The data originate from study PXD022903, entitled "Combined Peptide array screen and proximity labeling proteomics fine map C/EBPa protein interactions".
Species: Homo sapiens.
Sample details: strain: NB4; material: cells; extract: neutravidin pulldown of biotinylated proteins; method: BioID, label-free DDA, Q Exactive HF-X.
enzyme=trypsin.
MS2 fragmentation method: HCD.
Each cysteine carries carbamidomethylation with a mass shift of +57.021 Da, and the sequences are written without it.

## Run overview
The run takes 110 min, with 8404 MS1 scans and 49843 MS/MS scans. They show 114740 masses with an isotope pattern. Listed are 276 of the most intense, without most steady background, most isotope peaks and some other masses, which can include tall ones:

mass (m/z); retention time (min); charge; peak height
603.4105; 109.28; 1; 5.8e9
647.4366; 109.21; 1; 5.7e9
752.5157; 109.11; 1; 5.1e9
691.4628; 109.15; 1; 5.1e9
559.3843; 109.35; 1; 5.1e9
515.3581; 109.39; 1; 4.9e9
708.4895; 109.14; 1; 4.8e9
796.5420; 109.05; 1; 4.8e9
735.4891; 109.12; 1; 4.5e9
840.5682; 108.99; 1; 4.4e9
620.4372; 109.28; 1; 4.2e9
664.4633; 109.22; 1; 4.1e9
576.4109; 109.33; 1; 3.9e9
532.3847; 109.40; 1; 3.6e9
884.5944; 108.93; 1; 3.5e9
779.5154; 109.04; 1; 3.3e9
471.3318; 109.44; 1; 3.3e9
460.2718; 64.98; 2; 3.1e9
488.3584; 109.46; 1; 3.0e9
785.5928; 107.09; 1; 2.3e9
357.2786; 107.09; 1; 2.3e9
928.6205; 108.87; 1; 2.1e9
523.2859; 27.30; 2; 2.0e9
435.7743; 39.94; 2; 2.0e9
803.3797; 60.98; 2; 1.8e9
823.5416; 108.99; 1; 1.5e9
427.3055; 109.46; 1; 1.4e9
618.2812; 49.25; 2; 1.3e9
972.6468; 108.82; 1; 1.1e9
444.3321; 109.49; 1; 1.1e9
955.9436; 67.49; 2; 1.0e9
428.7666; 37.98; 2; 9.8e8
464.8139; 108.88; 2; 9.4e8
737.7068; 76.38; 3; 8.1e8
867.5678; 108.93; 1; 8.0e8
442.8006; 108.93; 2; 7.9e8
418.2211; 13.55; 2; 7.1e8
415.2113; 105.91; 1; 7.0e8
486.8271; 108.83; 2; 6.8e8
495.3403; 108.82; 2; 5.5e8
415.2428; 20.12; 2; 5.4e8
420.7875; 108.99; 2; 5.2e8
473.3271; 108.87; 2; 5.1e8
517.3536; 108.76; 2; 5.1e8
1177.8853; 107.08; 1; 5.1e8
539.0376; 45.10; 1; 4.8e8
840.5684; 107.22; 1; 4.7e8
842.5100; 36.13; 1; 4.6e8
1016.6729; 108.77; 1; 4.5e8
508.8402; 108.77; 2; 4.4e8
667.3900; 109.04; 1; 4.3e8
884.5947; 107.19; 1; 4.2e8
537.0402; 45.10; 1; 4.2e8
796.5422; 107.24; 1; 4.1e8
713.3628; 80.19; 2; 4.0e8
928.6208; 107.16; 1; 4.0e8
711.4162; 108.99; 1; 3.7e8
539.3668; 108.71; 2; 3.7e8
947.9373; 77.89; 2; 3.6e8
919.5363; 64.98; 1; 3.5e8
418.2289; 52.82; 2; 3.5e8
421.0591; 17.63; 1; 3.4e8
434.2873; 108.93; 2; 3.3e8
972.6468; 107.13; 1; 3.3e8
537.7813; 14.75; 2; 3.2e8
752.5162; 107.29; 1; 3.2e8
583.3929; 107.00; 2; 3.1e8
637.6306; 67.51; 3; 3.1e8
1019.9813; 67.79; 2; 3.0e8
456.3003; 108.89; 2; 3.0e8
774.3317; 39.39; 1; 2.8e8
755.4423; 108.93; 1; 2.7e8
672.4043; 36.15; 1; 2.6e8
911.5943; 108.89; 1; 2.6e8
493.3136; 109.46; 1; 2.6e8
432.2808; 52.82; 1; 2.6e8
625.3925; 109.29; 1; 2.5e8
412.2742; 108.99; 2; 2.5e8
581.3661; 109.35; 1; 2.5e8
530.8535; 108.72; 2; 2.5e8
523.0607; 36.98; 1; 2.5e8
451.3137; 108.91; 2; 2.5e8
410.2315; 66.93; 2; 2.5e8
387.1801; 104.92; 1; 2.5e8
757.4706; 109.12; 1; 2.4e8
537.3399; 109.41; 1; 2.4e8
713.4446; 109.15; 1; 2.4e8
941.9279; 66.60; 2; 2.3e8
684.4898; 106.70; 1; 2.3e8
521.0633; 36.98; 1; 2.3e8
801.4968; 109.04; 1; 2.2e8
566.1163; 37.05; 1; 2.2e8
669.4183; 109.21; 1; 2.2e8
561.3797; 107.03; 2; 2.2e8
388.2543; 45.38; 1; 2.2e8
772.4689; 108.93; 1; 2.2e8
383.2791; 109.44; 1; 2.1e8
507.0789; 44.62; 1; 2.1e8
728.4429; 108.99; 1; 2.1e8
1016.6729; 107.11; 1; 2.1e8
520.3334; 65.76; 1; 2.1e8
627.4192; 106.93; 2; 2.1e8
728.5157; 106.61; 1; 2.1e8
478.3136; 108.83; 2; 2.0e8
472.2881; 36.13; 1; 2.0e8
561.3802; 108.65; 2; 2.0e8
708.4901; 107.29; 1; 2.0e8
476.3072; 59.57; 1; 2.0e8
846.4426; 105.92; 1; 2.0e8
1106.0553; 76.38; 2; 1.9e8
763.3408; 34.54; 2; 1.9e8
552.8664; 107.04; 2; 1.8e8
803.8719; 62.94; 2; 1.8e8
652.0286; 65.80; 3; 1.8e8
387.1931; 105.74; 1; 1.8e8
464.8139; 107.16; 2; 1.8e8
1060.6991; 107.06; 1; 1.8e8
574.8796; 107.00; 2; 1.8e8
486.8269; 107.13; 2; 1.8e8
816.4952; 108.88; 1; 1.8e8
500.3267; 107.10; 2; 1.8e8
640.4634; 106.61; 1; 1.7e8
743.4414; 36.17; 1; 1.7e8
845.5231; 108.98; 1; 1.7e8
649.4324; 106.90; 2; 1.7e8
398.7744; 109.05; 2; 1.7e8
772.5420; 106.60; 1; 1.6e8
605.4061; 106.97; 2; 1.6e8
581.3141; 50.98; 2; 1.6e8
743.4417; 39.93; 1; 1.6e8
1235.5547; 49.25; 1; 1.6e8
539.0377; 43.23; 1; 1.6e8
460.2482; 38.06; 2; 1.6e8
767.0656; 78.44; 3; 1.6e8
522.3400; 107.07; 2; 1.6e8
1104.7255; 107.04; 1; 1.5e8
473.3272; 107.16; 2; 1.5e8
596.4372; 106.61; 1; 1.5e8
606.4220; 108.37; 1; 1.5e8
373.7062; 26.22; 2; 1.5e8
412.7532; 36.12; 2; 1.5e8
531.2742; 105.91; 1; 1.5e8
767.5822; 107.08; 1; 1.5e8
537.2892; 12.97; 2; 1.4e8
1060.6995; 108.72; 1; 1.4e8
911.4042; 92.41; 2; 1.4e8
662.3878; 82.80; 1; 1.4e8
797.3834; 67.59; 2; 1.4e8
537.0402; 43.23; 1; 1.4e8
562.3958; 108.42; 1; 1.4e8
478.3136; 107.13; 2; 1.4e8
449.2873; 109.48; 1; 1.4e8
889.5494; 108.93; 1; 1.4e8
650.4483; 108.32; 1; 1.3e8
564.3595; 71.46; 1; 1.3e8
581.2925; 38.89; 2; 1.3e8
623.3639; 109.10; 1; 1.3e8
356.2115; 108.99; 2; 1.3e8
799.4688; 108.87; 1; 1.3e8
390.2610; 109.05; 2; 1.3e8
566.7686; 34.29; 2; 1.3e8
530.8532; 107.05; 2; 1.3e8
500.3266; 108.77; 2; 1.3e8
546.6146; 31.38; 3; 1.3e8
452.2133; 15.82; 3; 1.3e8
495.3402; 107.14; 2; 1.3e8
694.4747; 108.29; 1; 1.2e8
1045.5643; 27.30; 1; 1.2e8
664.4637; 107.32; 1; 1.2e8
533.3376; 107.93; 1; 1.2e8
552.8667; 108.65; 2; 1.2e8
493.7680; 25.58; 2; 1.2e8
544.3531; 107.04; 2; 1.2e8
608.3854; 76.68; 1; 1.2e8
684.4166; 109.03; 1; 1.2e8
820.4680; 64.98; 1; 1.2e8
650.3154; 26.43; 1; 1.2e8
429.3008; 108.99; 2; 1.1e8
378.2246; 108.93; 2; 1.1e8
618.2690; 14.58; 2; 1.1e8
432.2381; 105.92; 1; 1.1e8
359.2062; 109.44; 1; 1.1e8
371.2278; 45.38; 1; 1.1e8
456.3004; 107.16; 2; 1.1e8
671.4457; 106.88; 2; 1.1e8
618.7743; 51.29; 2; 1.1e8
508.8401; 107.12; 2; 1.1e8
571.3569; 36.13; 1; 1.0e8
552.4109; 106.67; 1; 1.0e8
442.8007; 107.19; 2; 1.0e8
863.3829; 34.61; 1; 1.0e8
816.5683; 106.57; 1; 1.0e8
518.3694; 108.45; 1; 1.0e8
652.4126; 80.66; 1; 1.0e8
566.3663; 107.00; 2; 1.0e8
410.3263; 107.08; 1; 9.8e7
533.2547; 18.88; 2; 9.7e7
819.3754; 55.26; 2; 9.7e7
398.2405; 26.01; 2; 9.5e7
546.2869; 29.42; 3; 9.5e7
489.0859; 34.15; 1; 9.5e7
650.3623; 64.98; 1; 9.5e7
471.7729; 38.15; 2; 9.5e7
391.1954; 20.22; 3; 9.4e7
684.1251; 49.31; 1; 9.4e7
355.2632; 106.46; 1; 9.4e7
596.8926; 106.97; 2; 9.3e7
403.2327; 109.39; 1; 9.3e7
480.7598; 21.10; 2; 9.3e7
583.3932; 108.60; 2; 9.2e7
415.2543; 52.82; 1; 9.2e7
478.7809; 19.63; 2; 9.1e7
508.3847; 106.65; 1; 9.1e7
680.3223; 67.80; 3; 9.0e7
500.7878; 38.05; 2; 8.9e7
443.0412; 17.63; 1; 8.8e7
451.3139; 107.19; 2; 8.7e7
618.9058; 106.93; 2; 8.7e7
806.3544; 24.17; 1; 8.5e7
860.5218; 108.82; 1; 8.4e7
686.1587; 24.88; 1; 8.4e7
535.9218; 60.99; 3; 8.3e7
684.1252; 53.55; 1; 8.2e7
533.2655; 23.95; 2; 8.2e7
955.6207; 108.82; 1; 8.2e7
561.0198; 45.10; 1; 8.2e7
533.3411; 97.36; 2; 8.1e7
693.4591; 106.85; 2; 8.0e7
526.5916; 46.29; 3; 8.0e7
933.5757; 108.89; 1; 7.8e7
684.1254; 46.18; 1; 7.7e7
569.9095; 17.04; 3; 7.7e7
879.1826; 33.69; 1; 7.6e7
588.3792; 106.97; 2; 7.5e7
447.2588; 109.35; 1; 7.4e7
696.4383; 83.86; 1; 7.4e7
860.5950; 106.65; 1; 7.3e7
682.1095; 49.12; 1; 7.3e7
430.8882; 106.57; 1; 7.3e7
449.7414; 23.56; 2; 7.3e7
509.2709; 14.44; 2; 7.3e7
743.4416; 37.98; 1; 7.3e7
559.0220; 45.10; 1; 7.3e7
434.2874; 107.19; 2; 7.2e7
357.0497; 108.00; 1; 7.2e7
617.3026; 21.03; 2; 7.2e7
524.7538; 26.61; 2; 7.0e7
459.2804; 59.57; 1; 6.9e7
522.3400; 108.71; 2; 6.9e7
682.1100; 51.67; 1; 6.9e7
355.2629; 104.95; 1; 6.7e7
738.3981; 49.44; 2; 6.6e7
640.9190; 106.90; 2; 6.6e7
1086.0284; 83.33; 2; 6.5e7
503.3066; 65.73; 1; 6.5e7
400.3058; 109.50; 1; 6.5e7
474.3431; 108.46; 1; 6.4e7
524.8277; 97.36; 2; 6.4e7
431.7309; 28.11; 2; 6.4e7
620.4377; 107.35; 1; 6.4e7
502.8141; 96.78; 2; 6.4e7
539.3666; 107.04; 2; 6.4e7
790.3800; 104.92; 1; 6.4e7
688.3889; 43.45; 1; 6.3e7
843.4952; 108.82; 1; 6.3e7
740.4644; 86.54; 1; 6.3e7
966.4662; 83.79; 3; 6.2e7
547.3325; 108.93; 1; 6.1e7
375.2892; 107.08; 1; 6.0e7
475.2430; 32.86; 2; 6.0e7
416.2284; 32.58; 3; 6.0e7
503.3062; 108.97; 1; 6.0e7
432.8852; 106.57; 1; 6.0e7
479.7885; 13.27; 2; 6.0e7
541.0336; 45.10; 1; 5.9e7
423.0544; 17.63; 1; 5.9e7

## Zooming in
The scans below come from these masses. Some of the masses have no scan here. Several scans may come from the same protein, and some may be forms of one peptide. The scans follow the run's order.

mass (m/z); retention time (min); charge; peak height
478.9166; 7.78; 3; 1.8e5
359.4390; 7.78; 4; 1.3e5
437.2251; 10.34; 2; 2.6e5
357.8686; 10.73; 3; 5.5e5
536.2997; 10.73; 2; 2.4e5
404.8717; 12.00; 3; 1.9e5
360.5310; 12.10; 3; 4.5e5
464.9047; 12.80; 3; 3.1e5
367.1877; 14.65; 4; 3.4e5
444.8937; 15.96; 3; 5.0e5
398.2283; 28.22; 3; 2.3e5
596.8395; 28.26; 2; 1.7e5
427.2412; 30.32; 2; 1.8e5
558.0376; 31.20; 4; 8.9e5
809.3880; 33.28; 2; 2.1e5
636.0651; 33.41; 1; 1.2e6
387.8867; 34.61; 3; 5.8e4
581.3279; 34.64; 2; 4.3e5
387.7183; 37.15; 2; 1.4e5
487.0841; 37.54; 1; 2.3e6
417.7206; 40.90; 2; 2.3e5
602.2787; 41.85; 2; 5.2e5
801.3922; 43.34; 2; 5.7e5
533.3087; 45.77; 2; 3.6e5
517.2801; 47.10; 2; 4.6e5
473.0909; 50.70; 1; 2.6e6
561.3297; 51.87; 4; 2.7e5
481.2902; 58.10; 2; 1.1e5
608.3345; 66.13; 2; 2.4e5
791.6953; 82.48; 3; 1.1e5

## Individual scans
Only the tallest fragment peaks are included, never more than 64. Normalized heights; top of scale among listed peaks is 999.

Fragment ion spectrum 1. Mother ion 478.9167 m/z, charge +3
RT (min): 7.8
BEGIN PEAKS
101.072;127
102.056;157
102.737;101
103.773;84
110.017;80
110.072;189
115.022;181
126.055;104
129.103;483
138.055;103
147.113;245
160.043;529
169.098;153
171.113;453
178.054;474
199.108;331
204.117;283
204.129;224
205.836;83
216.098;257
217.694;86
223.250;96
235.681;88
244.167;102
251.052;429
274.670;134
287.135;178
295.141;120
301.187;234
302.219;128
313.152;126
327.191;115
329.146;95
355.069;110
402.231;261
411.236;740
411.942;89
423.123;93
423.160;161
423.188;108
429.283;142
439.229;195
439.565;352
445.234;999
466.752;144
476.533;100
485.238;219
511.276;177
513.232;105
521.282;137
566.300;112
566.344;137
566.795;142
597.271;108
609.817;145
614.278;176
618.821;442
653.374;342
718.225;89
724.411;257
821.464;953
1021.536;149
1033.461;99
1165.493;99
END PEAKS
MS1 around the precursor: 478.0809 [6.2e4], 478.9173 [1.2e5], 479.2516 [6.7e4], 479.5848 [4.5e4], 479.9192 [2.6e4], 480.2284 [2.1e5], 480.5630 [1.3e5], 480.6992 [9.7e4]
Match: TPSQAEPASHKGPK - 99%
Source protein: Acetyl-CoA carboxylase 2 (ACACB, O00763)
Ion assignments:
147.113,y1+
244.167,y2+
301.187,y3+
429.283,y4+
566.344,y5+
653.374,y6+
327.191,y6++
724.411,y7+
821.464,y8+
411.236,y8++
1021.536,y10+
511.276,y10++
618.821,y12++
445.234,y13+++
199.108,b2+
485.238,b5+
614.278,b6+
129.103,y1-H2O+
402.231,y8-H2O++
466.752,y9-H2O++
566.300,y11-H2O++
566.795,y11-NH3++
609.817,y12-H2O++
171.113,a2+
169.098,internal PA
216.098,internal SQ
287.135,internal SQA
295.141,internal PSQ-H2O
313.152,internal PSQ
329.146,internal QAE
513.232,internal PSQAE
521.282,internal PASHK
101.072,imm(Q)
102.056,imm(E)
110.072,imm(H)

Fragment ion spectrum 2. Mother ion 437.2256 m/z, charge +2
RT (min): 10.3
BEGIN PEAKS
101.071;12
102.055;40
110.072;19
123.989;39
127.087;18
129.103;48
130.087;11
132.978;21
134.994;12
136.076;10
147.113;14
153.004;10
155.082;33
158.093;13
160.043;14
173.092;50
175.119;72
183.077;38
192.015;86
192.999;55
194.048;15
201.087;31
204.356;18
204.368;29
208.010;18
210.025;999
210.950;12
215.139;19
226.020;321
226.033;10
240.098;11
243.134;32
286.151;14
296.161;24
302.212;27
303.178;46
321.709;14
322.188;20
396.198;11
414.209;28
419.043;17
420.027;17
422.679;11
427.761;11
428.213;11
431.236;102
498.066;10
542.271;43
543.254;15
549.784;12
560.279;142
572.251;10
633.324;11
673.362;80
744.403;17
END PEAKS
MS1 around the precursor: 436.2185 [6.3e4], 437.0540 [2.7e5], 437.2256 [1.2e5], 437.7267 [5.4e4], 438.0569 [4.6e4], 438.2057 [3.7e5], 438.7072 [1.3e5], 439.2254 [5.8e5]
Match: EALEQQR - 99%
Source protein: SWI/SNF complex subunit SMARCC1 (SMARCC1, Q92922) (or a close relative)
Ion assignments:
175.119,y1+
303.178,y2+
431.236,y3+
560.279,y4+
673.362,y5+
744.403,y6+
201.087,b2+
158.093,y1-NH3+
286.151,y2-NH3+
414.209,y3-NH3+
542.271,y4-H2O+
543.254,y4-NH3+
183.077,b2-H2O+
296.161,b3-H2O+
102.055,a1+
173.092,a2+
101.071,imm(Q)

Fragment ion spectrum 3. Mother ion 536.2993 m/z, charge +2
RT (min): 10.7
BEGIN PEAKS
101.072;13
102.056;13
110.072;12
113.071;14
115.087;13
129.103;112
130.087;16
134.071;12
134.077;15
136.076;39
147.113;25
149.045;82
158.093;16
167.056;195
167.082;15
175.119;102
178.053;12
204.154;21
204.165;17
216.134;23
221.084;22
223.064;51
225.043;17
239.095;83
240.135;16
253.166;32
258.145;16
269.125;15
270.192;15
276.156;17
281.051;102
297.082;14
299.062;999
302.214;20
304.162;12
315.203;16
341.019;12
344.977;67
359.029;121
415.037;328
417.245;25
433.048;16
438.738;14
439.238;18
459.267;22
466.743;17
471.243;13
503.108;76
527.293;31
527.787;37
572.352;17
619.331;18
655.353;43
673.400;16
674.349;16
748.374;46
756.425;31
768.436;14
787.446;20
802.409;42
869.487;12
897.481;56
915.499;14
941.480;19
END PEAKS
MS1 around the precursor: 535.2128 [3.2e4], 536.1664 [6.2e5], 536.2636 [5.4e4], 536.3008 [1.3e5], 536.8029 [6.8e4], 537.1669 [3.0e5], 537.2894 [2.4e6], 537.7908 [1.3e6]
Match: LRQQEIER - 90%
Source protein: Protein Red (IK, Q13123)
Ion assignments:
175.119,y1+
304.162,y2+
417.245,y3+
674.349,y5+
802.409,y6+
270.192,b2+
655.353,b5+
768.436,b6+
897.481,b7+
158.093,y1-NH3+
941.480,y7-NH3+
471.243,y7-NH3++
253.166,b2-NH3+
869.487,a7+
527.293,precursor-H2O++
527.787,precursor-NH3++
101.072,imm(Q)
102.056,imm(E)

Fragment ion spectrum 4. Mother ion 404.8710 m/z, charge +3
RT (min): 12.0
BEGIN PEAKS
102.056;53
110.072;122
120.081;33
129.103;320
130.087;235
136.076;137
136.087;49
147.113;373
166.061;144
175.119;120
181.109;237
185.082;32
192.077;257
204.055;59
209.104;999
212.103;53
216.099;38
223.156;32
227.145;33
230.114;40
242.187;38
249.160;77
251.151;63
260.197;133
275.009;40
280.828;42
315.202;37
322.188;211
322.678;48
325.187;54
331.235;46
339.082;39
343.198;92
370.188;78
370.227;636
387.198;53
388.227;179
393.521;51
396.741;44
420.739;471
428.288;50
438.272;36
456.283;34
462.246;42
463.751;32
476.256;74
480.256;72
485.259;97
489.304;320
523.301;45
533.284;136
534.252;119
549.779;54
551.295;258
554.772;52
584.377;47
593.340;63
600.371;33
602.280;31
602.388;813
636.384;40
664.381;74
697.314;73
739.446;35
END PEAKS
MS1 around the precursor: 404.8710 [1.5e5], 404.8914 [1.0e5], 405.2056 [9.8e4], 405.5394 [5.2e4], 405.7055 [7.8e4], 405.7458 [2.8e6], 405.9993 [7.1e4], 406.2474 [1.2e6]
Match: NEEPVRSPER - 90%
Source protein: SWI/SNF complex subunit SMARCC1 (SMARCC1, Q92922)
Ion assignments:
175.119,y1+
322.678,y5++
420.739,y7++
280.828,y7+++
485.259,y8++
549.779,y9++
476.256,y8-H2O++
216.099,a2+
102.056,imm(E)
Likely co-fragmented peptide: AHLGTALK (2+), giving y1+ 147.113, b2+ 209.104, y2+ 260.197, b3+ 322.188, y3+ 331.235, b5+ 480.256, y5+ 489.304, b6+ 551.295, y6+ 602.388, b7+ 664.381, y7+ 739.446

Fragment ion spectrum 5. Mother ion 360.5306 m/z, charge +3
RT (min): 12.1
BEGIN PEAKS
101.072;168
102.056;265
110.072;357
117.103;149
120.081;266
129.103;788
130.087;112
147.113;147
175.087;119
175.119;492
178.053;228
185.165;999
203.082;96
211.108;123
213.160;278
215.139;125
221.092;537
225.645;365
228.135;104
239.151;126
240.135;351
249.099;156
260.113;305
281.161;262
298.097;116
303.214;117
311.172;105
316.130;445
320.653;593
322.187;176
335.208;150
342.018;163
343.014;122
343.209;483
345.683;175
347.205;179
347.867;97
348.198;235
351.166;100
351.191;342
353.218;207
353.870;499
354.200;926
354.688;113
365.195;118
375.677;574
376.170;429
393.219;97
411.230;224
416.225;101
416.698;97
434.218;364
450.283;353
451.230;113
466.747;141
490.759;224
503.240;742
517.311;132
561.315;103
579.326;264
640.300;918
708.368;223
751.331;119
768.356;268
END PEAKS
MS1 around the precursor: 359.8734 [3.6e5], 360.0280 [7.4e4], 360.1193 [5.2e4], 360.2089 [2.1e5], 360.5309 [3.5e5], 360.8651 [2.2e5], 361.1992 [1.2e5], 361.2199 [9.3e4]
Match: VLVQHCPAR - 99%
Source protein: Lysine-specific demethylase 2A (KDM2A, Q9Y2K7)
Ion assignments:
175.119,y1+
343.209,y3+
503.240,y4+
640.300,y5+
320.653,y5++
768.356,y6+
434.218,y7++
490.759,y8++
213.160,b2+
751.331,y6-NH3+
376.170,y6-NH3++
185.165,a2+
365.195,internal VQH
101.072,imm(Q)
110.072,imm(H)

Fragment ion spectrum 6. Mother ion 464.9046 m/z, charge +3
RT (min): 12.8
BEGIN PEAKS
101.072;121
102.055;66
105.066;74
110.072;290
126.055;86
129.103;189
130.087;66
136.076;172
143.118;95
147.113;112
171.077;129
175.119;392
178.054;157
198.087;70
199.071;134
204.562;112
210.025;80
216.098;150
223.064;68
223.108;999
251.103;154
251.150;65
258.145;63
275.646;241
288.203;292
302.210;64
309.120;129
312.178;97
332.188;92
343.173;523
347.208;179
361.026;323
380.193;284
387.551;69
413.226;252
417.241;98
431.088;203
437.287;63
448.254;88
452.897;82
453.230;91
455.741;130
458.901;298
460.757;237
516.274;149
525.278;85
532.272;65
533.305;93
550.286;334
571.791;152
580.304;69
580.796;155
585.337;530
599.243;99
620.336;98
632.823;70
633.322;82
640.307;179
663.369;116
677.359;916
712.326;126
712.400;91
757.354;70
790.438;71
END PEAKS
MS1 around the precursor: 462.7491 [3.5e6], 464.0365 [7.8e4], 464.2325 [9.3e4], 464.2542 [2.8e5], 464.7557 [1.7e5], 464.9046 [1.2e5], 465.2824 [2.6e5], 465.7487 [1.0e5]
Match: QSQESGLLHTHR - 99%
Source protein: Transcription factor AP-2-alpha (TFAP2A, P05549)
Ion assignments:
175.119,y1+
312.178,y2+
413.226,y3+
550.286,y4+
275.646,y4++
663.369,y5+
332.188,y5++
417.241,y7++
460.757,y8++
525.278,y9++
632.823,y11++
216.098,b2+
532.272,y4-H2O+
516.274,y9-H2O++
580.304,y10-H2O++
580.796,y10-NH3++
198.087,b2-H2O+
199.071,b2-NH3+
599.243,b6-H2O+
712.326,b7-H2O+
101.072,a1+
458.901,precursor-H2O+++
258.145,internal SGL
102.055,imm(E)
110.072,imm(H)
633.322,y11++ isotope

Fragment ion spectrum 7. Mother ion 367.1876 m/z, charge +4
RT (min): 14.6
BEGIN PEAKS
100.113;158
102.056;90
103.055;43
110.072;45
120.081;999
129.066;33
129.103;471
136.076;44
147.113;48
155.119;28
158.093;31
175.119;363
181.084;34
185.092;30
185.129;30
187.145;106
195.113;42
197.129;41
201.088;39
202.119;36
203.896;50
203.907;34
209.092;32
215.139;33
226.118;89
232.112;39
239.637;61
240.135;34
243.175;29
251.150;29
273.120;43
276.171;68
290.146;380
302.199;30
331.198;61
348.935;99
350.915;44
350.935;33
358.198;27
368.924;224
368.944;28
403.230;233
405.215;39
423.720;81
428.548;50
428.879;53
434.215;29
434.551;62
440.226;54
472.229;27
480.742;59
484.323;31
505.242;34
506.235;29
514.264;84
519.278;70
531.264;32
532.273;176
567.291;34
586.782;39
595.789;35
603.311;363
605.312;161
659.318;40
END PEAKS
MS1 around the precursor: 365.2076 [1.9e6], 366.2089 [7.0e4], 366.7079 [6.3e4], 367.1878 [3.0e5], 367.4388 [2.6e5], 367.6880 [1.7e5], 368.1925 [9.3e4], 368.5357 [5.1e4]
Match: FKETNDKAELDR - 99%
Source protein: Protein Red (IK, Q13123)
Ion assignments:
175.119,y1+
290.146,y2+
403.230,y3+
202.119,y3++
532.273,y4+
603.311,y5+
423.720,y7++
480.742,y8++
531.264,y9++
595.789,y10++
440.226,y11+++
276.171,b2+
405.215,b3+
158.093,y1-NH3+
273.120,y2-NH3+
514.264,y4-H2O+
472.229,y8-NH3++
586.782,y10-H2O++
201.088,internal AE
102.056,imm(E)
120.081,imm(F)

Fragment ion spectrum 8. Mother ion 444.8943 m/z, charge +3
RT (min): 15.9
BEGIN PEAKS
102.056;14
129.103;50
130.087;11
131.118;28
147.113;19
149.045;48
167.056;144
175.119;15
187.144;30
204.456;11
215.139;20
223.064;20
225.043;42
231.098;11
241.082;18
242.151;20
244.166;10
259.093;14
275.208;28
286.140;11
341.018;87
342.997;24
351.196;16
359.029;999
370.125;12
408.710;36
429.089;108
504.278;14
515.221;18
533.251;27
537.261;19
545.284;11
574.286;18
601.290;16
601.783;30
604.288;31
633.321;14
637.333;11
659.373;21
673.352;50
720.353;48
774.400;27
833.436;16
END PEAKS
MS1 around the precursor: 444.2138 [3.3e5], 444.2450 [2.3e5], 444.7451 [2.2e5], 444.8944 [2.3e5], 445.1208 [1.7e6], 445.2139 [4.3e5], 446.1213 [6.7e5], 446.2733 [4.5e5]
Match: LQEELSENDKK - 90%
Source protein: Structural maintenance of chromosomes protein 2 (SMC2, O95347)
Ion assignments:
147.113,y1+
275.208,y2+
504.278,y4+
633.321,y5+
720.353,y6+
833.436,y7+
242.151,b2+
129.103,y1-H2O+
130.087,y1-NH3+
408.710,y7-NH3++
537.261,y9-H2O++
601.290,y10-H2O++
601.783,y10-NH3++
102.056,imm(E)

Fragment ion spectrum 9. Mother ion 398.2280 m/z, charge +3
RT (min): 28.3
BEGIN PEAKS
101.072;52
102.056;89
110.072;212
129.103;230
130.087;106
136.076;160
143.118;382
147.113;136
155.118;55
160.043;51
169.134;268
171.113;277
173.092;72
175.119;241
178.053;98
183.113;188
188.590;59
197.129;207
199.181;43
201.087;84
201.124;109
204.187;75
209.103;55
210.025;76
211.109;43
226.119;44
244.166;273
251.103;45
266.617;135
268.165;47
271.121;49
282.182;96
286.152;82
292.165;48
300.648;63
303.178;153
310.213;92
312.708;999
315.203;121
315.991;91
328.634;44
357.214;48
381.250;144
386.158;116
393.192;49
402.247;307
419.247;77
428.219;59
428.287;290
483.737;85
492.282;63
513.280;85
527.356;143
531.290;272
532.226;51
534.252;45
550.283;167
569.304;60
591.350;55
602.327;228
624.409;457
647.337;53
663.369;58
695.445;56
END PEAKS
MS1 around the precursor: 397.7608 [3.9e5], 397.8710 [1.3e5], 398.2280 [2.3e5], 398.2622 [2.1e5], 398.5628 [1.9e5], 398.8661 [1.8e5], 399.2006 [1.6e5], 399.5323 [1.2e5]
Match: YKVTVAEVQR - 99%
Source protein: Transcription factor AP-2-alpha (TFAP2A, P05549) (or a close relative)
Ion assignments:
175.119,y1+
303.178,y2+
402.247,y3+
531.290,y4+
602.327,y5+
292.165,b2+
492.282,b4+
591.350,b5+
286.152,y2-NH3+
513.280,y4-H2O+
101.072,imm(Q)
102.056,imm(E)
136.076,imm(Y)
Likely co-fragmented peptide: VAPVIAPK (2+), giving y1+ 147.113, b2+ 171.113, y2+ 244.166, b3+ 268.165, y3+ 315.203, y4+ 428.287, y5+ 527.356, y6+ 624.409, y7+ 695.445

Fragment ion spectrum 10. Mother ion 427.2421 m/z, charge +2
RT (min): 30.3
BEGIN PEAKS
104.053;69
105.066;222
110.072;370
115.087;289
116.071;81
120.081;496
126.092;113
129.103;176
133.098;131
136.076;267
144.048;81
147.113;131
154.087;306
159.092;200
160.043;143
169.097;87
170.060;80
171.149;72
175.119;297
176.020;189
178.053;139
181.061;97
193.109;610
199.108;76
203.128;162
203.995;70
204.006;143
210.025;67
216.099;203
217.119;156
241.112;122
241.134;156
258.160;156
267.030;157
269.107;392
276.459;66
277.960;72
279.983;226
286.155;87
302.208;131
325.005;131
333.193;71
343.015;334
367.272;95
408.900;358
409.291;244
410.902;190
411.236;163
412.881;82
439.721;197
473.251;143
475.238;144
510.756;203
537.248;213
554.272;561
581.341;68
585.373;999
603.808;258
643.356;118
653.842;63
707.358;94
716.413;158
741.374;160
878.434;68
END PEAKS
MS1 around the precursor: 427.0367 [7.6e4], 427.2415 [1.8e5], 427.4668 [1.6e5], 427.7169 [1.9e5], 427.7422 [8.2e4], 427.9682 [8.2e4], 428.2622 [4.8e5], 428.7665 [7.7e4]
Match: HMPLLSR - 85%
Source protein: Lysine-specific demethylase 2A (KDM2A, Q9Y2K7)
Ion assignments:
175.119,y1+
585.373,y5+
716.413,y6+
269.107,b2+
241.112,a2+
104.053,imm(M)
110.072,imm(H)

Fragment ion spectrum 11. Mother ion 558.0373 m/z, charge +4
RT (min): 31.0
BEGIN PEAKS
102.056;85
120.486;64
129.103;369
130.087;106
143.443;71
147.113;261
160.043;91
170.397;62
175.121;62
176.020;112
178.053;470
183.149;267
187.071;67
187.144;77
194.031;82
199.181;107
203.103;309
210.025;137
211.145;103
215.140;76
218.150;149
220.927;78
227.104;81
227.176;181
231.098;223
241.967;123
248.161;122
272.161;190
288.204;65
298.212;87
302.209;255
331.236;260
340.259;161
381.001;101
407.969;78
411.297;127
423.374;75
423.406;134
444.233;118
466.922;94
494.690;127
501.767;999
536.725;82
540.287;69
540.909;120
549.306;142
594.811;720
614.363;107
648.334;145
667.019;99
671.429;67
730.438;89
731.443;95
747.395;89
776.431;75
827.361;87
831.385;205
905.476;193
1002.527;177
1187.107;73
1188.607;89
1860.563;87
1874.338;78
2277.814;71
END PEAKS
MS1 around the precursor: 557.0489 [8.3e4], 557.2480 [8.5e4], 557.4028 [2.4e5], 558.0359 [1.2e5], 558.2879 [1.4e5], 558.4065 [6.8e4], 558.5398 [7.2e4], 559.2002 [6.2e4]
Match: unassigned

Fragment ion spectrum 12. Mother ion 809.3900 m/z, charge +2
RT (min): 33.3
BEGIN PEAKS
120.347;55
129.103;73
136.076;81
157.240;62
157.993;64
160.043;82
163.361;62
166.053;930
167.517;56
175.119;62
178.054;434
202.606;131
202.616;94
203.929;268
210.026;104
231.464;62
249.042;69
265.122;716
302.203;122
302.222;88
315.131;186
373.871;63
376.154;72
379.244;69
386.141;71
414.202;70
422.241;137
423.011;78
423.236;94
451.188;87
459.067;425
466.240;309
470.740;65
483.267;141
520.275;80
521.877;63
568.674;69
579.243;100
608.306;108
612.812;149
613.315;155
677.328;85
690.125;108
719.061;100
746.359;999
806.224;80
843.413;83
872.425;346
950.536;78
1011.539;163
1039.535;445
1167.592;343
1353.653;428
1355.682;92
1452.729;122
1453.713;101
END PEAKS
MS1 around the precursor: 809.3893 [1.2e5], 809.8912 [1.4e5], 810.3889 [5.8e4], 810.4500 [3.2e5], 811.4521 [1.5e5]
Match: RPQYSNPPVQGEVM(+15.99) - 99%
Source protein: Y-box-binding protein 1 (YBX1, P67809)
Ion assignments:
166.053,y1+
265.122,y2+
451.188,y4+
579.243,y5+
872.425,y8+
746.359,b6+
843.413,b7+
470.740,b8++
1039.535,b9+
520.275,b9++
1167.592,b10+
612.812,b11++
1353.653,b12+
677.328,b12++
1452.729,b13+
376.154,y3-H2O+
1011.539,a9+
315.131,internal QGE
414.202,internal VQGE
422.241,internal PPVQ
608.306,internal PPVQGE
136.076,imm(Y)
613.315,b11++ isotope

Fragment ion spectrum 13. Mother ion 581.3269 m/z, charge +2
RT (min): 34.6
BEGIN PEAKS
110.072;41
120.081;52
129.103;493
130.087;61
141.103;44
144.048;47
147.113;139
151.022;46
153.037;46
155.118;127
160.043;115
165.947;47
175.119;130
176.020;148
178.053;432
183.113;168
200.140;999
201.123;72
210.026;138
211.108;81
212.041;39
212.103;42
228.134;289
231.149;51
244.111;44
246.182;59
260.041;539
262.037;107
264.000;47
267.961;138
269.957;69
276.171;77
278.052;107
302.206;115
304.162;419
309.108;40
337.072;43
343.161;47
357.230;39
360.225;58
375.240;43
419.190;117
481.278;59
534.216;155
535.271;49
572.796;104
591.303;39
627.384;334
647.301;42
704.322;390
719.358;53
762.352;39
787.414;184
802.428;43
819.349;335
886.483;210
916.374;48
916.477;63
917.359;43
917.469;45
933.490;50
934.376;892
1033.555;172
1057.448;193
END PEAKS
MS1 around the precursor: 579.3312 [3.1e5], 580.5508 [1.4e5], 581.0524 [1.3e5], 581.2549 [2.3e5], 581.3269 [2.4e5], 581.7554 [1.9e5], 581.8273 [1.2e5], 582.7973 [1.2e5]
Match: KFVCPGINVK - 99%
Source protein: Glucocorticoid modulatory element-binding protein 2 (GMEB2, Q9UKD1) (or a close relative)
Ion assignments:
147.113,y1+
246.182,y2+
360.225,y3+
627.384,y6+
787.414,y7+
886.483,y8+
1033.555,y9+
276.171,b2+
375.240,b3+
535.271,b4+
802.428,b7+
916.477,b8+
129.103,y1-H2O+
130.087,y1-NH3+
357.230,b3-H2O+
120.081,imm(F)
Likely co-fragmented peptide: NLDDGIDDER (2+), giving y1+ 175.119, b2+ 228.134, y2+ 304.162, b3+ 343.161, y3+ 419.190, y4+ 534.216, y5+ 647.301, y6+ 704.322, y7+ 819.349, y8+ 934.376

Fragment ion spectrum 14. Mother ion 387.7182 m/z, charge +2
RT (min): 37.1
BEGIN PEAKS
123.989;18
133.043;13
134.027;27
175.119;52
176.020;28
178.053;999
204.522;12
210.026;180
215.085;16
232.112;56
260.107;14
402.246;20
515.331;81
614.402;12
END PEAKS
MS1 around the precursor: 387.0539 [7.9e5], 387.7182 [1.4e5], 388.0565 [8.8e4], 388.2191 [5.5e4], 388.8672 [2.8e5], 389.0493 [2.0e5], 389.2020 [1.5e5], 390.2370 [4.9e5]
Match: MQIGIGR - 75%
Source protein: Neurite extension and migration factor (NEXMIF, Q5QGS0), if the peptide is right
Ion assignments:
175.119,y1+
402.246,y4+
515.331,y5+
260.107,b2+
232.112,a2+

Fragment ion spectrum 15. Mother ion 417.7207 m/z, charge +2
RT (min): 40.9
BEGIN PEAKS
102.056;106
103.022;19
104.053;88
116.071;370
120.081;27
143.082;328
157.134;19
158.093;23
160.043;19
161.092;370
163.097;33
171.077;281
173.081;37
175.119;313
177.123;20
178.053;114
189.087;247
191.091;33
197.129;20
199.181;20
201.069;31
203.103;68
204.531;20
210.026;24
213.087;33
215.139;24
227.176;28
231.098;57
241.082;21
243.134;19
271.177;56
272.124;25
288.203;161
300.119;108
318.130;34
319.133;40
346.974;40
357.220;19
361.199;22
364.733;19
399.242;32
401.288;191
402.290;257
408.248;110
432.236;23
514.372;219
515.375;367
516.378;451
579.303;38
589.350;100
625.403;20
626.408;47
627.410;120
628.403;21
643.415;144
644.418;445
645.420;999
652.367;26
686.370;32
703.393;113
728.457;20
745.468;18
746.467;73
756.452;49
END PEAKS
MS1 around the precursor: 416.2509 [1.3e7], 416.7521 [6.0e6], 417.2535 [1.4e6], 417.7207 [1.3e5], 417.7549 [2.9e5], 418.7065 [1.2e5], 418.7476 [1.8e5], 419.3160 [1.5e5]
Match: MNGIMLR - 85%
Source protein: Glucocorticoid modulatory element-binding protein 2 (GMEB2, Q9UKD1)
Ion assignments:
175.119,y1+
288.203,y2+
589.350,y5+
703.393,y6+
158.093,y1-NH3+
271.177,y2-NH3+
686.370,y6-NH3+
104.053,imm(M)

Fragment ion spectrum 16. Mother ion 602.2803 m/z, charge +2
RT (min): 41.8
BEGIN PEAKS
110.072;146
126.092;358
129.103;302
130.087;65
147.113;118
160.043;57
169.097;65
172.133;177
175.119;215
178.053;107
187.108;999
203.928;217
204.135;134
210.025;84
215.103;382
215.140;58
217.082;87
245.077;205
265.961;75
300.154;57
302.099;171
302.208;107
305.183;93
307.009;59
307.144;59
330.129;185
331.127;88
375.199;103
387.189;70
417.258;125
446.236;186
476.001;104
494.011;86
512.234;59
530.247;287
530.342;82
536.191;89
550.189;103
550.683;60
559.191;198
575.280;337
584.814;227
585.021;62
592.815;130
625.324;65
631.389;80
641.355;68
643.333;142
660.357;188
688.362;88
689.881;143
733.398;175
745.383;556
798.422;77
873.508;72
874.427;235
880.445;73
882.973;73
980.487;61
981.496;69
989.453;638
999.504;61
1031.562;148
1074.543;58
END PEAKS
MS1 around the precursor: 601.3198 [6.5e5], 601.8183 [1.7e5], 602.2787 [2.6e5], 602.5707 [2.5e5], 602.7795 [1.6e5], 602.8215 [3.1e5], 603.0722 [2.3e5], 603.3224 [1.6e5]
Match: DVDEGLEAAER - 99%
Source protein: Acetyl-CoA carboxylase 2 (ACACB, O00763)
Ion assignments:
175.119,y1+
375.199,y3+
446.236,y4+
575.280,y5+
688.362,y6+
745.383,y7+
874.427,y8+
989.453,y9+
215.103,b2+
330.129,b3+
187.108,a2+
300.154,internal EGL
302.099,internal DEG

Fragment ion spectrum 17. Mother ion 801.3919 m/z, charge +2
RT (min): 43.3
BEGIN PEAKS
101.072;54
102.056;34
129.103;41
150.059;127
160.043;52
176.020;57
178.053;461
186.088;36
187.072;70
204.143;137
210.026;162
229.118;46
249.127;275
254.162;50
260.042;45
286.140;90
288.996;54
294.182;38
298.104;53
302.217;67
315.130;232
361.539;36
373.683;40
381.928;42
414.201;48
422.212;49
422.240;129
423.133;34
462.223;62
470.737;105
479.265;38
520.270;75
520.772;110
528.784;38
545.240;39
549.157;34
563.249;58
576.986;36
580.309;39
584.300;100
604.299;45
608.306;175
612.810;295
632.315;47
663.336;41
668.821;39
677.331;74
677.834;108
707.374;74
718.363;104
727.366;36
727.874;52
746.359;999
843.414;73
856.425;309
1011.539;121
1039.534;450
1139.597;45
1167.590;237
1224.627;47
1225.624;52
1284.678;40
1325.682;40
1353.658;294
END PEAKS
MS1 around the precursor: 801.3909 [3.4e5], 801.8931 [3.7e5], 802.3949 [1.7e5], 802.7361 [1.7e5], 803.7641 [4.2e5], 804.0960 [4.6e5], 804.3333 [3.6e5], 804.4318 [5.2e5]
Against scan 12, the neutral mass is about 16.00 Da lighter. Shared peaks include scan 12's b7+, b8++, b9+, b9++, b10+, b11++, b12+ and b12++. Moved by the same mass: scan 12's y1+ to 150.059, y2+ to 249.127, y5+ to 563.249, y8+ to 856.425.
Match: RPQYSNPPVQGEVM - 99%
Source protein: Y-box-binding protein 1 (YBX1, P67809)
Ion assignments:
150.059,y1+
249.127,y2+
563.249,y5+
856.425,y8+
254.162,b2+
632.315,b5+
746.359,b6+
843.414,b7+
422.212,b7++
470.737,b8++
1039.534,b9+
520.270,b9++
1167.590,b10+
584.300,b10++
612.810,b11++
1353.658,b12+
677.331,b12++
545.240,y5-H2O+
462.223,b8-NH3++
604.299,b11-NH3++
668.821,b12-NH3++
718.363,a6+
1011.539,a9+
1139.597,a10+
186.088,internal QG
187.072,internal GE
229.118,internal EV
286.140,internal GEV
294.182,internal PPV
315.130,internal QGE
414.201,internal VQGE
422.240,internal PPVQ
479.265,internal PPVQG
608.306,internal PPVQGE
101.072,imm(Q)
102.056,imm(E)
677.834,b12++ isotope

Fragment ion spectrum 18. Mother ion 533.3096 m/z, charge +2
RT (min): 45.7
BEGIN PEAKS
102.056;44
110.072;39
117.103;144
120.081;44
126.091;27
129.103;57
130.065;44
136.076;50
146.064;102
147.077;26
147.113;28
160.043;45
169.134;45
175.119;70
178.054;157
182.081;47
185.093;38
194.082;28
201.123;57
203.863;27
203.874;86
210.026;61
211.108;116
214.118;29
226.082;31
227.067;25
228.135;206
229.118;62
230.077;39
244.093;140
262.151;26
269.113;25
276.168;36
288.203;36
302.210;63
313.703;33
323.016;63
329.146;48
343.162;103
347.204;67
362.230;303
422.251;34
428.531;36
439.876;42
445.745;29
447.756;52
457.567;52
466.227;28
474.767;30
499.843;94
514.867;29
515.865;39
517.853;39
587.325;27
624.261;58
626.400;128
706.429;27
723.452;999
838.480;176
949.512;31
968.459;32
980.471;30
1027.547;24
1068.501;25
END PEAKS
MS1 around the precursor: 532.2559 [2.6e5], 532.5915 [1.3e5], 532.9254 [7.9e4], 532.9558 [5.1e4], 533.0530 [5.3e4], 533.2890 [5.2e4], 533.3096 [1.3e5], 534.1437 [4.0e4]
Match: VQDPPLQLR - 99%
Source protein: Glucocorticoid modulatory element-binding protein 2 (GMEB2, Q9UKD1)
Ion assignments:
175.119,y1+
288.203,y2+
626.400,y5+
313.703,y5++
723.452,y6+
362.230,y6++
838.480,y7+
228.135,b2+
343.162,b3+
706.429,y6-NH3+
949.512,y8-NH3+
474.767,y8-H2O++
211.108,b2-NH3+
244.093,internal QD

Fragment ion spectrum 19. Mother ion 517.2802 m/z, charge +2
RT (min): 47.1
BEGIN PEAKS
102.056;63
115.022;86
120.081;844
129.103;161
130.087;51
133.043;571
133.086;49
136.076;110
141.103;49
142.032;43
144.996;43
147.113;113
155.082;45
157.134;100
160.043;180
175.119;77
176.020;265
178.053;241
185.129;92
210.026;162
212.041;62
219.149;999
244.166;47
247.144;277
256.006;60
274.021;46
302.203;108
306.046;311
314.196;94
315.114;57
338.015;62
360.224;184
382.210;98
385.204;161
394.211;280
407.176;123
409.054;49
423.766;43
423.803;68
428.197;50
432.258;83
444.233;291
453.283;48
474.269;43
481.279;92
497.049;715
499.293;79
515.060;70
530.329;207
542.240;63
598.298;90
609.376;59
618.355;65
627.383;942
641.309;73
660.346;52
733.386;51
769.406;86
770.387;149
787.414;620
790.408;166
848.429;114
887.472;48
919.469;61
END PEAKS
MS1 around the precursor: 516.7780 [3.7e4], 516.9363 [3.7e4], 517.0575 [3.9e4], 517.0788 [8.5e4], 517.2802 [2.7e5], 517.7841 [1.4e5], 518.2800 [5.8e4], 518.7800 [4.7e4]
Relative to scan 13, this peptide measures about 128.09 Da lighter. Shared peaks include scan 13's y1+, y3+, y6+ and y7+. Shifted by that mass: that scan's b3+ to 247.144 (b2+ here), b4+ to 407.176 (b3+ here).
Match: FVCPGINVK - 99%
Source protein: Glucocorticoid modulatory element-binding protein 2 (GMEB2, Q9UKD1) (or a close relative)
Ion assignments:
147.113,y1+
360.224,y3+
530.329,y5+
627.383,y6+
314.196,y6++
787.414,y7+
394.211,y7++
247.144,b2+
407.176,b3+
129.103,y1-H2O+
130.087,y1-NH3+
770.387,y7-NH3+
219.149,a2+
155.082,internal PG
315.114,internal CPG
382.210,internal PGIN
428.197,internal CPGI
481.279,internal PGINV
120.081,imm(F)
133.043,imm(C(cam))

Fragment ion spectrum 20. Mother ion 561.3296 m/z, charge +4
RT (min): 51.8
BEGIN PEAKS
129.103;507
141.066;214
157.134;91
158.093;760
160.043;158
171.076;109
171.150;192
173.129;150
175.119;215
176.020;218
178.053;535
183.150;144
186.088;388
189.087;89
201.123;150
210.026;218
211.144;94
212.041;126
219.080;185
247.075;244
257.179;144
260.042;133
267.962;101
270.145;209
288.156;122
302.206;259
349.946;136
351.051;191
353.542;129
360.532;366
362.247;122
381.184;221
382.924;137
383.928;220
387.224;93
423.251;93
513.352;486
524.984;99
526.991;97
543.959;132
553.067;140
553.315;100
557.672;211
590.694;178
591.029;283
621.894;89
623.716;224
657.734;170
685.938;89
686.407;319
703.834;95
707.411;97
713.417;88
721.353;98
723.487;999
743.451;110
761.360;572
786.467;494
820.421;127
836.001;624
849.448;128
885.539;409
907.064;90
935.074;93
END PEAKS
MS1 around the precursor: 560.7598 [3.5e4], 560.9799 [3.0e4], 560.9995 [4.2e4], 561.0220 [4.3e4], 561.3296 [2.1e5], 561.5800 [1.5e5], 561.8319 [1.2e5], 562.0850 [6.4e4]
Match: NASTVVVSDKYNLKPIPLKR - 90%
Source protein: Serine/threonine-protein phosphatase 1 regulatory subunit 10 (PPP1R10, Q96QC0)
Ion assignments:
175.119,y1+
513.352,y4+
257.179,y4++
723.487,y6+
362.247,y6++
786.467,y13++
836.001,y14++
557.672,y14+++
885.539,y15++
590.694,y15+++
935.074,y16++
623.716,y16+++
686.407,y18+++
186.088,b2+
158.093,a2+
171.076,internal ST-H2O
173.129,internal TV-CO
183.150,internal PI-CO
189.087,internal ST
201.123,internal TV
211.144,internal PI
270.145,internal STV-H2O
288.156,internal STV
387.224,internal STVV
591.029,y15+++ isotope

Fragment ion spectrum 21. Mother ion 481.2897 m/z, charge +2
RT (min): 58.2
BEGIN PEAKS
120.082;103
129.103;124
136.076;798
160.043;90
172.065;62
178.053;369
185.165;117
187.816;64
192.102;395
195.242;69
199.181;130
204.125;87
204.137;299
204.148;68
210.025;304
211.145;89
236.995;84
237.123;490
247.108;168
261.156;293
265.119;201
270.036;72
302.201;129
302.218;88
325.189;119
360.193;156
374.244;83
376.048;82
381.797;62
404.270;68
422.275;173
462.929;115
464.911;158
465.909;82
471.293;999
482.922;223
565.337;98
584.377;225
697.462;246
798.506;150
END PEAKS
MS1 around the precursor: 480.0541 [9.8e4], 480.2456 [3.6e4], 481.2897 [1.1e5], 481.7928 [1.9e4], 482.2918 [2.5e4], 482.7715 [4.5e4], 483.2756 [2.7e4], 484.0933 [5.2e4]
Match: YTIIPLNK - 99%
Source protein: Structural maintenance of chromosomes protein 2 (SMC2, O95347)
Ion assignments:
261.156,y2+
374.244,y3+
471.293,y4+
584.377,y5+
697.462,y6+
798.506,y7+
265.119,b2+
129.103,y1-H2O+
247.108,b2-H2O+
360.193,b3-H2O+
237.123,a2+
211.145,internal IP
325.189,internal PLN
136.076,imm(Y)

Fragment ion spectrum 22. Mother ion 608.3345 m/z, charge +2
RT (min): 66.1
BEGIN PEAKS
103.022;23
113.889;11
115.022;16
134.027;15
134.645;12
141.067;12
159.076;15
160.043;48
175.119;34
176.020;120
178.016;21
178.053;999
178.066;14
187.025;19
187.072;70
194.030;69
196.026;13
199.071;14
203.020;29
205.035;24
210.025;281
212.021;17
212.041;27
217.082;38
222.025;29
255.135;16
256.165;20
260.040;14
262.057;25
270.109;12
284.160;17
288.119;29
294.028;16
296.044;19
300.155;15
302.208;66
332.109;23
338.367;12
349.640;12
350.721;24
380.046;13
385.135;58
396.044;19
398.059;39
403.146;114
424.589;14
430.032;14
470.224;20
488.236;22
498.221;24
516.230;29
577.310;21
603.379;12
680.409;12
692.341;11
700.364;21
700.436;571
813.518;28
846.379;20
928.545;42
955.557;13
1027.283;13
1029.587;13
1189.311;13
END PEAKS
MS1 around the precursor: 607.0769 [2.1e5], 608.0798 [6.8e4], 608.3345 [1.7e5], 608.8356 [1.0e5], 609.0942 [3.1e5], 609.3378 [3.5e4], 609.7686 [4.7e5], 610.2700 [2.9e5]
Match: ADTDIPTTLIR - 99%
Source protein: Protein Red (IK, Q13123)
Ion assignments:
175.119,y1+
603.379,y5+
700.436,y6+
350.721,y6++
813.518,y7+
928.545,y8+
1029.587,y9+
187.072,b2+
288.119,b3+
403.146,b4+
516.230,b5+
270.109,b3-H2O+
385.135,b4-H2O+
498.221,b5-H2O+
159.076,a2+
488.236,a5+
300.155,internal PTT
332.109,internal DTD

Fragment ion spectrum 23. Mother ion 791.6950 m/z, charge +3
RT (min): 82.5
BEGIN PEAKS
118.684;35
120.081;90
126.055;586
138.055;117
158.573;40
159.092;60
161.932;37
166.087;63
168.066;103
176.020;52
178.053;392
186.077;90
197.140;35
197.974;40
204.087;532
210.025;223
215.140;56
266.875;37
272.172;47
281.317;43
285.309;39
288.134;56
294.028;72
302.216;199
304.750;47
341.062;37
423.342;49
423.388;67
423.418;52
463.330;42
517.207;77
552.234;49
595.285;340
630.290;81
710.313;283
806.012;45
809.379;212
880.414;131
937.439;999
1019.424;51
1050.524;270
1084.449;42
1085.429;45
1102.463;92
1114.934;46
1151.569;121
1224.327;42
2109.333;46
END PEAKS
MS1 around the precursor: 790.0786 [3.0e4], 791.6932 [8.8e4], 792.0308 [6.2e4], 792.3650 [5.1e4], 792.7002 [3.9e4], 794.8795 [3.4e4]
Match: no confident match

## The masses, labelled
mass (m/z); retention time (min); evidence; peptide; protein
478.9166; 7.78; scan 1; TPSQAEPASHKGPK; ACACB
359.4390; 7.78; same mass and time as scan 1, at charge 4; TPSQAEPASHKGPK; ACACB
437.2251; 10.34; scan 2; EALEQQR; SMARCC1 (or a close relative)
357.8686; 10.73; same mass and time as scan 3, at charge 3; LRQQEIER; IK
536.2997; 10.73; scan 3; LRQQEIER; IK
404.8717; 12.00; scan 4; NEEPVRSPER; SMARCC1
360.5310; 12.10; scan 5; VLVQHCPAR; KDM2A
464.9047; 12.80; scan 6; QSQESGLLHTHR; TFAP2A
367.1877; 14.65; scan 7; FKETNDKAELDR; IK
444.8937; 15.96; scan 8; LQEELSENDKK; SMC2
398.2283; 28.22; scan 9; YKVTVAEVQR; TFAP2A (or a close relative)
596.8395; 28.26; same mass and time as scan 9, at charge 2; YKVTVAEVQR; TFAP2A (or a close relative)
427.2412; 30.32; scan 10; HMPLLSR; KDM2A
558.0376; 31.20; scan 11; unassigned; -
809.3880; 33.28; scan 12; RPQYSNPPVQGEVM(+15.99); YBX1
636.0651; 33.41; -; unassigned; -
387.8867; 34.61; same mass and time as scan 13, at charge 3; KFVCPGINVK; GMEB2 (or a close relative)
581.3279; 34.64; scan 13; KFVCPGINVK; GMEB2 (or a close relative)
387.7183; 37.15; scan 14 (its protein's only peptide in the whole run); MQIGIGR (uncertain); NEXMIF, if the peptide is right (rests on one peptide)
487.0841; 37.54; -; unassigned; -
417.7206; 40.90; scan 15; MNGIMLR; GMEB2
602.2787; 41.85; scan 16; DVDEGLEAAER; ACACB
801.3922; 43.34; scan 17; RPQYSNPPVQGEVM; YBX1
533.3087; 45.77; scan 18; VQDPPLQLR; GMEB2
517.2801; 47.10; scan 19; FVCPGINVK; GMEB2 (or a close relative)
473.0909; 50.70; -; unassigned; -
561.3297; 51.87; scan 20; NASTVVVSDKYNLKPIPLKR; PPP1R10
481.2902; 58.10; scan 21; YTIIPLNK; SMC2
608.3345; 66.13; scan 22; ADTDIPTTLIR; IK
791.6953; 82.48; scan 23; unassigned; -

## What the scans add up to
- Scans 1 and 16: 2 peptides of Acetyl-CoA carboxylase 2 (ACACB, O00763). These scans cover residues 70-83 and 436-446 of its 2458 residues.
- Scans 2 and 4: 2 peptides of SWI/SNF complex subunit SMARCC1 (SMARCC1, Q92922). These scans cover residues 304-313 and 926-932 of its 1105 residues. 1 of the peptides could also come from a close relative.
- Scans 3, 7 and 22: 3 peptides of Protein Red (IK, Q13123). These scans cover residues 84-91, 248-258 and 519-530 of its 557 residues.
- Scans 5 and 10: 2 peptides of Lysine-specific demethylase 2A (KDM2A, Q9Y2K7). These scans cover residues 835-843 and 1062-1068 of its 1162 residues.
- Scans 6 and 9: 2 peptides of Transcription factor AP-2-alpha (TFAP2A, P05549). These scans cover residues 101-112 and 227-236 of its 437 residues. 1 of the peptides could also come from a close relative.
- Scans 8 and 21: 2 peptides of Structural maintenance of chromosomes protein 2 (SMC2, O95347). These scans cover residues 263-273 and 573-580 of its 1197 residues.
- Scans 13, 15, 18 and 19: 4 peptides of Glucocorticoid modulatory element-binding protein 2 (GMEB2, Q9UKD1). These scans cover residues 107-116, 148-154 and 268-276 of its 530 residues. 2 of the peptides could also come from a close relative.